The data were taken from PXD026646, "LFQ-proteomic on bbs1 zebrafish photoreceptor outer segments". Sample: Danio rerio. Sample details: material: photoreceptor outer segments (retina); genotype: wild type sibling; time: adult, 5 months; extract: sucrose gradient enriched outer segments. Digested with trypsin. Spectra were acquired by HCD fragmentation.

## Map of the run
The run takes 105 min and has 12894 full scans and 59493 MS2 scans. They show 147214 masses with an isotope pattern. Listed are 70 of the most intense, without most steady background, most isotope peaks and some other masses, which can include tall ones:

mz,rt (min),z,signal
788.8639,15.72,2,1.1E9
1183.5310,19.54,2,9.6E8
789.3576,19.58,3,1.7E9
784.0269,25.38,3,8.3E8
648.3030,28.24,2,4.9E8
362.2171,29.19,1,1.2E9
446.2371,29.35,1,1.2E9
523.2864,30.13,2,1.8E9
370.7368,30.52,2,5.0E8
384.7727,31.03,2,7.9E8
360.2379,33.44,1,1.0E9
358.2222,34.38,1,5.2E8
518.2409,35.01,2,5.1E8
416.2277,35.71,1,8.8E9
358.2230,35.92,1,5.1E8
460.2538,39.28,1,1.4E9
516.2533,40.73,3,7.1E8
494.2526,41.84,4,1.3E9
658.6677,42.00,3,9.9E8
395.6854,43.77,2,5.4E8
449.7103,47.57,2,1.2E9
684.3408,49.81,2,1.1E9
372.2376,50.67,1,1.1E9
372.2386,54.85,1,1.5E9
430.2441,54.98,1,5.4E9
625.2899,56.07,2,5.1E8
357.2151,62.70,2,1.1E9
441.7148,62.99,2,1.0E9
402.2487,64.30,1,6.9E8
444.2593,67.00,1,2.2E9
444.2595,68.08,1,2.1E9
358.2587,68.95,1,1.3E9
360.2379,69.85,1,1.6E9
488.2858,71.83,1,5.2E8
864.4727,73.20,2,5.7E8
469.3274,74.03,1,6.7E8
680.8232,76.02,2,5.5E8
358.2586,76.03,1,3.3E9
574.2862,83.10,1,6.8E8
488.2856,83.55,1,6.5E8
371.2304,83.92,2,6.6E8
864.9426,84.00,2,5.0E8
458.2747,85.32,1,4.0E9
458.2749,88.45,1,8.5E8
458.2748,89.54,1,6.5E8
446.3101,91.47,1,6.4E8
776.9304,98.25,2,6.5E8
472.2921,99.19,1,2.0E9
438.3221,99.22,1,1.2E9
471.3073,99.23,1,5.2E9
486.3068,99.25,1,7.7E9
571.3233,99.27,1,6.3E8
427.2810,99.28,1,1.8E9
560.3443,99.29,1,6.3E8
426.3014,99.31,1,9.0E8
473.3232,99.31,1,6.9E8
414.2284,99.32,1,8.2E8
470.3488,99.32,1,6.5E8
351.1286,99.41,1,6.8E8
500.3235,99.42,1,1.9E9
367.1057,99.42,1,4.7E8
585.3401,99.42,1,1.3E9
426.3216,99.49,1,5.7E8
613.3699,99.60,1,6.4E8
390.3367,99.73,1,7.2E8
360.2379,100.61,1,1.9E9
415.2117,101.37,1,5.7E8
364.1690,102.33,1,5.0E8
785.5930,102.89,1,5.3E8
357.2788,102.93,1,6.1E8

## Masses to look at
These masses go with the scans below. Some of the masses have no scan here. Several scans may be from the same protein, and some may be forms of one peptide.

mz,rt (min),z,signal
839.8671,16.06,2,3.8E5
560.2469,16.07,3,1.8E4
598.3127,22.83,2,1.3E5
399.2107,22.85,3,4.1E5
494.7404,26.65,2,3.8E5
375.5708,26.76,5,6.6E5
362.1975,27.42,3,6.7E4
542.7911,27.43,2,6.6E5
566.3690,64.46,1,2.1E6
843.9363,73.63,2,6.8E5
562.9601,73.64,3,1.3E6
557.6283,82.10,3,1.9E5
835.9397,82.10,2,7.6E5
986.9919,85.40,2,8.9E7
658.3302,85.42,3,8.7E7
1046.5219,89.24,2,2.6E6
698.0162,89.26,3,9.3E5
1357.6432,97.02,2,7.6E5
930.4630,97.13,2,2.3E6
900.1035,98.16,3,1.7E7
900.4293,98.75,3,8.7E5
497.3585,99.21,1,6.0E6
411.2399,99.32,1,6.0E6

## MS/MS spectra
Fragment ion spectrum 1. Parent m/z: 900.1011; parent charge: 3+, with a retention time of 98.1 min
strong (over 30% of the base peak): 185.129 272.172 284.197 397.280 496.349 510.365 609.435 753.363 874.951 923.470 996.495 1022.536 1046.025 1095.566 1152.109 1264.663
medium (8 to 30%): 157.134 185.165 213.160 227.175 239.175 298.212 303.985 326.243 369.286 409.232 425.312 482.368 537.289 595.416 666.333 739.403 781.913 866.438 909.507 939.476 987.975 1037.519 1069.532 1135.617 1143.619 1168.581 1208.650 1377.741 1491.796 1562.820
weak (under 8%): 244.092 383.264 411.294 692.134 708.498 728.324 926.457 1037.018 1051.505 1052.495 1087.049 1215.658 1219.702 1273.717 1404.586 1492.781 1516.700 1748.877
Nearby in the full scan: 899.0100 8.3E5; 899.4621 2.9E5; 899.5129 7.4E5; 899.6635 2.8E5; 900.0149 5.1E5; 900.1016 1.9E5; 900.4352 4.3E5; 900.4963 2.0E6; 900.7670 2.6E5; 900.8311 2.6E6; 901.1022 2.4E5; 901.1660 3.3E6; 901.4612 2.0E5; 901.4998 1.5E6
Top candidate: ADQELMVYSHDNIIC[Carbamidomethyl]GITSVAFSK
Reliability: 0.60
Alternatives: n/a
Assignments:
y7+ 739.40
y9+ 909.51
y10+ 1069.53
y16+ 1748.88
y16++ 874.95
b13+ 1516.70
y10-H2O+ 1051.51
y10-NH3+ 1052.50
y16-NH3++ 866.44

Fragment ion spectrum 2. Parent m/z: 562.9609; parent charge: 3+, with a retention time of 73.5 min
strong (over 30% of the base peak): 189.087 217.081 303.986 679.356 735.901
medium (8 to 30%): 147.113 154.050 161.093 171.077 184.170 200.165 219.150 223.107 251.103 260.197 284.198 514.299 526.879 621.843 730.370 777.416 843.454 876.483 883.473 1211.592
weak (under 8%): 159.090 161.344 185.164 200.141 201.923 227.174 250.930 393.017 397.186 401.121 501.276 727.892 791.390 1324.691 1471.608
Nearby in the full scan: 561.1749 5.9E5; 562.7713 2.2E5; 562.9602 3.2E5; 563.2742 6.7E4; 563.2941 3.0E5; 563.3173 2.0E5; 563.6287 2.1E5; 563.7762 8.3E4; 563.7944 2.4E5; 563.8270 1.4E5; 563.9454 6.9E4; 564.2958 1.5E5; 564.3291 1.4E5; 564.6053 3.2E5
Top candidate: SELDQLRQEAEQLK
Reliability: 0.90
Alternatives: n/a
Assignments:
y1+ 147.11
y2+ 260.20
y8++ 501.28
y10++ 621.84
y11++ 679.36
y12++ 735.90
b2+ 217.08
a2+ 189.09

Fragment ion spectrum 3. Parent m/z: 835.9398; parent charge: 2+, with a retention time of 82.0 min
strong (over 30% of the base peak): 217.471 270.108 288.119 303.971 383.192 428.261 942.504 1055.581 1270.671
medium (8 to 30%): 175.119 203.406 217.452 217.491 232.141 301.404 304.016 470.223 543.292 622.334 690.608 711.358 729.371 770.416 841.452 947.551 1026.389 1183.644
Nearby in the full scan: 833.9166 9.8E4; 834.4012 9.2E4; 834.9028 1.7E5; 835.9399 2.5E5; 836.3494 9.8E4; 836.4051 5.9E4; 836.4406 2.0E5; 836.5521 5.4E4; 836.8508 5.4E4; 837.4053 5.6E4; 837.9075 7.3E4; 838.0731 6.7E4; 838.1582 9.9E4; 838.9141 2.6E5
Top candidate: DATLSQITANIDPVGR
Reliability: 0.99
Alternatives: n/a
Assignments:
y1+ 175.12
y2+ 232.14
y4+ 428.26
y5+ 543.29
y7+ 770.42
y8+ 841.45
y9+ 942.50
y10+ 1055.58
y11+ 1183.64
y12+ 1270.67
b3+ 288.12
b7+ 729.37
b3-H2O+ 270.11
b4-H2O+ 383.19
b5-H2O+ 470.22
b7-H2O+ 711.36

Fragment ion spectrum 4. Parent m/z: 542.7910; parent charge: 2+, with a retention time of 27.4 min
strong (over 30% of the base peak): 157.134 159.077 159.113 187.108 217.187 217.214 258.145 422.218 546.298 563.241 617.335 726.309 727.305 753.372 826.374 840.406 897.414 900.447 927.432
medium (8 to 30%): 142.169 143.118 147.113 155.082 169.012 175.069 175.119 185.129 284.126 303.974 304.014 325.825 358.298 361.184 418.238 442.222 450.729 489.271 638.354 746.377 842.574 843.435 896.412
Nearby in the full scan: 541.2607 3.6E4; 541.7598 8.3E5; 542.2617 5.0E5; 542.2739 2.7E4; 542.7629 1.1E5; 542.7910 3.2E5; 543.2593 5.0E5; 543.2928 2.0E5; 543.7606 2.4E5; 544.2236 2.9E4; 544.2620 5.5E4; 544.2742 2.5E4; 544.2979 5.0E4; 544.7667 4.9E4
Top candidate: ALGPEAGAAATR
Reliability: 0.99
Alternatives: n/a
Assignments:
y1+ 175.12
y4+ 418.24
y5+ 489.27
y6+ 546.30
y7+ 617.34
y8+ 746.38
y9+ 843.44
y9++ 422.22
y10+ 900.45
y10++ 450.73
b2+ 185.13
y10-NH3++ 442.22
a2+ 157.13
int. GPE 284.13
Likely interfering peptide: SVAVYSDADR, 2+, precursor 541.76. Ions: b2+ 187.11, b3+ 258.15, y3+ 361.18, y5+ 563.24, y8+ 896.41

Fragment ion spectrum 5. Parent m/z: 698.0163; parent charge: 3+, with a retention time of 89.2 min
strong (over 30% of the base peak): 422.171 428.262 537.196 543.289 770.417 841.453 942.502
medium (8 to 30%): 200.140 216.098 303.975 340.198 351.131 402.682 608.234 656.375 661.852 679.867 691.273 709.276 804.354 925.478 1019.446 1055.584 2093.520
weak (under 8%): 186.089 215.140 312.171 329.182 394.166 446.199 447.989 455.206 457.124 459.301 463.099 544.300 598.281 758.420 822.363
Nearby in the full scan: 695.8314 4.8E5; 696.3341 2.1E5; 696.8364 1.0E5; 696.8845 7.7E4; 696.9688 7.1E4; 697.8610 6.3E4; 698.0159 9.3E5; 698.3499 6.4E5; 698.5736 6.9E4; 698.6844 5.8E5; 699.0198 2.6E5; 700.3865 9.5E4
Compared with scan 3, this peptide measures about 421.16 Da heavier. Shared peaks include that scan's y4+, y5+, y7+, y8+, y9+ and y10+. Moved by the same mass: that scan's b3+ to 709.28 (b7+ here).
Top candidate: KAC[Trioxidation]ADATLSQITANIDPVGR
Reliability: 0.85
Alternatives: n/a
Assignments:
y4+ 428.26
y5+ 543.29
y6+ 656.38
y7+ 770.42
y8+ 841.45
y9+ 942.50
y10+ 1055.58
b2+ 200.14
b3+ 351.13
b4+ 422.17
b5+ 537.20
b6+ 608.23
b7+ 709.28
b8+ 822.36
b9++ 455.21
y9-NH3+ 925.48
b7-H2O+ 691.27
b8-H2O+ 804.35
b8-H2O++ 402.68
b9-H2O++ 446.20
b10-H2O+ 1019.45
int. AN 186.09
int. TL 215.14
int. SQ 216.10
int. LSQ 329.18

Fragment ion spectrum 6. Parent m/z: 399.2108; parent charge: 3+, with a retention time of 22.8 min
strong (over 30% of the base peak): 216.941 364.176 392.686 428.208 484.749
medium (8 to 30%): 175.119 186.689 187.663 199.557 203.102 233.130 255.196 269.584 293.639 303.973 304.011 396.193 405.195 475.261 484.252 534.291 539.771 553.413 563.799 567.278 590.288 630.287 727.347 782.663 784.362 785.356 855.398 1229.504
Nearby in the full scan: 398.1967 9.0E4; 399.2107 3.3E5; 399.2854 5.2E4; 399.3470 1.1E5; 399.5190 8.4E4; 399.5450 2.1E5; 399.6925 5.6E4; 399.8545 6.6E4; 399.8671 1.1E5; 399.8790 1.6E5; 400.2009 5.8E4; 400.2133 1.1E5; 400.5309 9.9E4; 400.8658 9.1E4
Top candidate: AGVLAGHDNRVS
Reliability: 0.99
Alternatives: n/a
Assignments:
y4+ 475.26
y5+ 590.29
y6+ 727.35
y6++ 364.18
y7+ 784.36
y7++ 392.69
y8+ 855.40
y8++ 428.21
y9++ 484.75
y10++ 534.29

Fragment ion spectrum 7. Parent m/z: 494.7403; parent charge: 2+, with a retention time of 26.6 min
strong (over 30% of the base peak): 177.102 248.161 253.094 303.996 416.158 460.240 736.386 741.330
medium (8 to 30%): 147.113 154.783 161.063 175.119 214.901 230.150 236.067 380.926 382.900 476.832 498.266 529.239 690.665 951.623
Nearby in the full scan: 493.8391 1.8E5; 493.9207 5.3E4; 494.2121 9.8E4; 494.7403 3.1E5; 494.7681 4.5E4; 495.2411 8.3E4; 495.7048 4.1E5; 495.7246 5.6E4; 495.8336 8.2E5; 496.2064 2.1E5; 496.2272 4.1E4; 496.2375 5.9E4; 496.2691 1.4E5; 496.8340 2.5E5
Top candidate: DHYLPDTK
Reliability: 0.99
Alternatives: n/a
Assignments:
y1+ 147.11
y2+ 248.16
y4+ 460.24
y6+ 736.39
b2+ 253.09
b3+ 416.16
b4+ 529.24
b6+ 741.33
y2-H2O+ 230.15

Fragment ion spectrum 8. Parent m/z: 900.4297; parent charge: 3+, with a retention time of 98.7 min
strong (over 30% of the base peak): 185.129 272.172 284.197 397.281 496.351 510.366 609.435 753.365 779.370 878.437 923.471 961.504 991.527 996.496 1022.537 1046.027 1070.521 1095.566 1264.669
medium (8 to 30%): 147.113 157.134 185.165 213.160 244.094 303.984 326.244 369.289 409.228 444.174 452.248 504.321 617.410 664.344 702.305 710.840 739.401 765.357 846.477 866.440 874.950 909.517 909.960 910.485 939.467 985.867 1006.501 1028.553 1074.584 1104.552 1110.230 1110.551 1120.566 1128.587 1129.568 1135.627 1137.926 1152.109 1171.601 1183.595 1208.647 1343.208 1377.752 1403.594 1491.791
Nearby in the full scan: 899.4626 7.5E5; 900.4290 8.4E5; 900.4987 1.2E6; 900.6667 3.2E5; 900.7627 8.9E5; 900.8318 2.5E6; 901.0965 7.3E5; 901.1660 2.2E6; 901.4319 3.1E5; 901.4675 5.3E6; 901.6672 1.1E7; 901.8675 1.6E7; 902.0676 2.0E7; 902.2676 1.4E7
Top candidate: no peptide assigned

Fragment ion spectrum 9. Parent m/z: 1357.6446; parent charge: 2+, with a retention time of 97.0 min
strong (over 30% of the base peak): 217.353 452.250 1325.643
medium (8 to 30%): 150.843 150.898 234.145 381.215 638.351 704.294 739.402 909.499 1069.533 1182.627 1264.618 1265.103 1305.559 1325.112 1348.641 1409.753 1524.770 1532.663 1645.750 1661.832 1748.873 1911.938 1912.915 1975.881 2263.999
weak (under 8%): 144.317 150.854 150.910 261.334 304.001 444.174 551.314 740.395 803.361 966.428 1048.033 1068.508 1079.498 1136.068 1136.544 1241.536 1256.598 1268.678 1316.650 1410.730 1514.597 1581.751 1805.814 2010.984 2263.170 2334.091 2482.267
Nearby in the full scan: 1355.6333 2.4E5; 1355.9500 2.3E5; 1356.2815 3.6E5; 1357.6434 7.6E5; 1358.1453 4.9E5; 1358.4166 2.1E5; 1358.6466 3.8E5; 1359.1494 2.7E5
Top candidate: ADQELM[Oxidation]VYSHDNIIC[Carbamidomethyl]GITSVAFSK
Reliability: 0.99
Alternatives: n/a
Assignments:
y2+ 234.15
y3+ 381.22
y4+ 452.25
y5+ 551.31
y6+ 638.35
y7+ 739.40
y9+ 909.50
y10+ 1069.53
y11+ 1182.63
y13+ 1409.75
y14+ 1524.77
y15+ 1661.83
y16+ 1748.87
y17+ 1911.94
y18+ 2010.98
y19++ 1079.50
y20++ 1136.07
y22++ 1264.62
b4+ 444.17
b6+ 704.29
b7+ 803.36
b8+ 966.43
b11+ 1305.56
b13+ 1532.66
b14+ 1645.75
b15+ 1805.81
b17+ 1975.88
b21+ 2334.09
b14-CH4SO+ 1581.75
parent-CH4SO++ 1325.64
parent-H2O++ 1348.64

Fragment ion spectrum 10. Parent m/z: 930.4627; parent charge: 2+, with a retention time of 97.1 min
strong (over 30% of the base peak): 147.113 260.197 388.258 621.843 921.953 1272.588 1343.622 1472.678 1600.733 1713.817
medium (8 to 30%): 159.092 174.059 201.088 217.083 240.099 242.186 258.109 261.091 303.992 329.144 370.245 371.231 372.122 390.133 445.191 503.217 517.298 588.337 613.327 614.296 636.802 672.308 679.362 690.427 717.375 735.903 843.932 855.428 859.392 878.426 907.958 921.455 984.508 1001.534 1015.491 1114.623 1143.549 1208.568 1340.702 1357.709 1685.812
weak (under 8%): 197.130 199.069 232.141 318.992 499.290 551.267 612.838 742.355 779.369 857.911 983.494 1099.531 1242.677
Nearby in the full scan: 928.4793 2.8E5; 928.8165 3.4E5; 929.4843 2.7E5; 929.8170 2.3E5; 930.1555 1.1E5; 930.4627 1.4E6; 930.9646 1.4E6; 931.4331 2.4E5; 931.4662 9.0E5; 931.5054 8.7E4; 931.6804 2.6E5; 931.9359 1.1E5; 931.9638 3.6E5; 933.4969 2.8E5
Compared with scan 2, the neutral mass is about 173.05 Da heavier. Recurring here: scan 2's y1+, y2+, y10++, y11++ and y12++. Shifted by that mass: scan 2's b2+ to 390.13 (b3+ here).
Top candidate: [Acetyl]-MSELDQLRQEAEQLK
Reliability: 0.99
Alternatives: n/a
Assignments:
y1+ 147.11
y2+ 260.20
y3+ 388.26
y4+ 517.30
y5+ 588.34
y6+ 717.38
y8+ 1001.53
y9+ 1114.62
y10+ 1242.68
y10++ 621.84
y11+ 1357.71
y11++ 679.36
y12++ 735.90
y14++ 843.93
b1+ 174.06
b2+ 261.09
b3+ 390.13
b4+ 503.22
b7+ 859.39
b8+ 1015.49
b9+ 1143.55
b10+ 1272.59
b10++ 636.80
b11+ 1343.62
b11++ 672.31
b12+ 1472.68
b13+ 1600.73
b14+ 1713.82
y2-H2O+ 242.19
y3-H2O+ 370.25
y3-NH3+ 371.23
y4-H2O+ 499.29
y8-NH3+ 984.51
y10-H2O++ 612.84
y10-NH3++ 613.33
y11-NH3+ 1340.70
b3-H2O+ 372.12
a14+ 1685.81
parent-H2O++ 921.46
parent-NH3++ 921.95
int. EA 201.09
int. SE 217.08
int. QE-H2O 240.10
int. QE 258.11
int. QEA 329.14
int. SELD 445.19

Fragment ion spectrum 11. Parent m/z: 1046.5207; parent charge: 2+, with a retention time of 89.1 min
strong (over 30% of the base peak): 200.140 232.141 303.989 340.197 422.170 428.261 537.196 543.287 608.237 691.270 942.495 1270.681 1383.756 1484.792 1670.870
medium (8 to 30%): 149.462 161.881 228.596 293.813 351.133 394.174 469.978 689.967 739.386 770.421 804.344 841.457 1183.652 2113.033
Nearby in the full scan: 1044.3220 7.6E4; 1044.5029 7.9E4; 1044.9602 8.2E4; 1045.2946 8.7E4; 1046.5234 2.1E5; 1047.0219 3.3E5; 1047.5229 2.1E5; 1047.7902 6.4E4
Top candidate: KAC[Trioxidation]ADATLSQITANIDPVGR
Reliability: 0.30
Alternatives: n/a
Assignments:
y2+ 232.14
y4+ 428.26
y5+ 543.29
y7+ 770.42
y8+ 841.46
y9+ 942.50
y11+ 1183.65
y12+ 1270.68
y13+ 1383.76
y14+ 1484.79
y16+ 1670.87
b2+ 200.14
b3+ 351.13
b4+ 422.17
b5+ 537.20
b6+ 608.24
b7-H2O+ 691.27
b8-H2O+ 804.34
a4+ 394.17

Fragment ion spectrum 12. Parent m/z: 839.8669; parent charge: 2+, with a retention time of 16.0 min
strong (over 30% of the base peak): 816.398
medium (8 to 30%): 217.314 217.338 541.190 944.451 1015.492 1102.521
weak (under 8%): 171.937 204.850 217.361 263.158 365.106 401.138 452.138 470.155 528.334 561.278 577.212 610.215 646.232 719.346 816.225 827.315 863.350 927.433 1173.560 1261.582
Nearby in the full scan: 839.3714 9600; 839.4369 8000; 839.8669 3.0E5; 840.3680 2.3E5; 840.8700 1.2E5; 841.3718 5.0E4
Top candidate: EDSSSASAQPSAGNASGR
Reliability: 0.90
Alternatives: n/a
Assignments:
y6+ 561.28
y8+ 719.35
y9+ 816.40
y10+ 944.45
y11+ 1015.49
y12+ 1102.52
y13+ 1173.56
b6+ 577.21
b9+ 863.35
y10-NH3+ 927.43
b4-H2O+ 401.14
b7-H2O+ 646.23

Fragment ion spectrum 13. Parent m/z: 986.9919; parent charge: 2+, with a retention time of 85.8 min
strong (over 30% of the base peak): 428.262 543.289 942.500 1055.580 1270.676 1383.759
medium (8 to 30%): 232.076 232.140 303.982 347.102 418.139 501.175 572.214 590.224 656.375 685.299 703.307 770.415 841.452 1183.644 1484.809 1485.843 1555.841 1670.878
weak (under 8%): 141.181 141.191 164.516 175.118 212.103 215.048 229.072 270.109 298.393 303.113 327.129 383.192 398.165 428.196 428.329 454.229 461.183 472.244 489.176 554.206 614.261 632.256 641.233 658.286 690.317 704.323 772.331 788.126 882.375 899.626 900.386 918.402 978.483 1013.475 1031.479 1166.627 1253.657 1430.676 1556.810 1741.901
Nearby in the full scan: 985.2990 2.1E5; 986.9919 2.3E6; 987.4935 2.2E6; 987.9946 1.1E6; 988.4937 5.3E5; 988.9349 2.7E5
Compared with scan 3, this peptide measures about 302.10 Da heavier. Recurring here: scan 3's y4+, y5+, y7+, y8+, y9+, y10+, y11+ and y12+. Moved by the same mass: that scan's b3+ to 590.22 (b6+ here), b7+ to 1031.48 (b10+ here).
Top candidate: AC[Carbamidomethyl]ADATLSQITANIDPVGR
Reliability: 0.99
Alternatives: n/a
Assignments:
y1+ 175.12
y2+ 232.14
y4+ 428.26
y5+ 543.29
y6+ 656.38
y7+ 770.42
y8+ 841.45
y9+ 942.50
y10+ 1055.58
y11+ 1183.64
y12+ 1270.68
y13+ 1383.76
y14+ 1484.81
y15+ 1555.84
y16+ 1670.88
y17+ 1741.90
b2+ 232.08
b3+ 303.11
b4+ 418.14
b5+ 489.18
b6+ 590.22
b7+ 703.31
b9+ 918.40
b10+ 1031.48
y11-NH3+ 1166.63
y12-NH3+ 1253.66
b6-H2O+ 572.21
b7-H2O+ 685.30
b8-H2O+ 772.33
b9-H2O+ 900.39
b10-H2O+ 1013.48
a5+ 461.18
parent-NH3++ 978.48
int. C[Carbamidomethyl]AD 347.10

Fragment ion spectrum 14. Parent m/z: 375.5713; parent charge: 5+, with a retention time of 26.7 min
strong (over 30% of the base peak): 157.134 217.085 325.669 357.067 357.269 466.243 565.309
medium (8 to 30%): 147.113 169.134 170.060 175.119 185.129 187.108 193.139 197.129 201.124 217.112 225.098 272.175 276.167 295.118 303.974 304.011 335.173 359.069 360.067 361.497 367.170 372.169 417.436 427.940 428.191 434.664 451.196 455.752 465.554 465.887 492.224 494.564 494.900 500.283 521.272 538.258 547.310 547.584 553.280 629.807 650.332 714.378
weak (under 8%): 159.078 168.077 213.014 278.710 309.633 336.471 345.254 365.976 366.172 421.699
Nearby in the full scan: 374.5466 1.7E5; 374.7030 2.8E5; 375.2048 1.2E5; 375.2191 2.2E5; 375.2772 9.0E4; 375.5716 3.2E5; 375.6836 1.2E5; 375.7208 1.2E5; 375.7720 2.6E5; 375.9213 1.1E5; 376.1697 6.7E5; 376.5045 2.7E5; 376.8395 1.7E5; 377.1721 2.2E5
Top candidate: unidentified

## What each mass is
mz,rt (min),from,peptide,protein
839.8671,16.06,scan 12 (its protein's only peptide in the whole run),EDSSSASAQPSAGNASGR,jpt1b (rests on one peptide)
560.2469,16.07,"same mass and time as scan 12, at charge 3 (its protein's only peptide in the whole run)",EDSSSASAQPSAGNASGR,jpt1b (rests on one peptide)
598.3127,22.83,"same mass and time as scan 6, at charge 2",AGVLAGHDNRVS,gnb1
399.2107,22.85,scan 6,AGVLAGHDNRVS,gnb1
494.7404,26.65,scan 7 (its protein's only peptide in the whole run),DHYLPDTK,comtb (rests on one peptide)
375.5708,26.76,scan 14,unknown,-
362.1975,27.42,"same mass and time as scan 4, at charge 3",ALGPEAGAAATR,pitrm1
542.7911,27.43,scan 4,ALGPEAGAAATR,pitrm1
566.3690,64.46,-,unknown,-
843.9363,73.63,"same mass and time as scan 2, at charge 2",SELDQLRQEAEQLK,gnb1
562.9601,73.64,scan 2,SELDQLRQEAEQLK,gnb1
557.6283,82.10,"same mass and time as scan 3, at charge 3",DATLSQITANIDPVGR,gnb1
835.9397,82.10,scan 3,DATLSQITANIDPVGR,gnb1
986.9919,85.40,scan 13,AC[Carbamidomethyl]ADATLSQITANIDPVGR,gnb1
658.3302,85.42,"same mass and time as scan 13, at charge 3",AC[Carbamidomethyl]ADATLSQITANIDPVGR,gnb1
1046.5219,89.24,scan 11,KAC[Trioxidation]ADATLSQITANIDPVGR (only a guess),"gnb1, if the peptide is right"
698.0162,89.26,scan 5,KAC[Trioxidation]ADATLSQITANIDPVGR,gnb1
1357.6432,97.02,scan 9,ADQELM[Oxidation]VYSHDNIIC[Carbamidomethyl]GITSVAFSK,gnb1
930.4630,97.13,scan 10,[Acetyl]-MSELDQLRQEAEQLK,gnb1
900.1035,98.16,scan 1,ADQELMVYSHDNIIC[Carbamidomethyl]GITSVAFSK (uncertain),"gnb1, if the peptide is right"
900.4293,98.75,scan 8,unknown,-
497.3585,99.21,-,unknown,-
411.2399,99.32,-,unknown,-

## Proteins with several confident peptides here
- Scans 2, 3, 5, 6, 9, 10 and 13: 7 peptides of Guanine nucleotide-binding protein G(I)/G(S)/G(T) subunit beta-1 (gnb1, Q6PH57). These scans cover residues 1-15, 23-42, 257-280 and 305-316 of its 340 residues. Scans 1 and 11 may belong here too.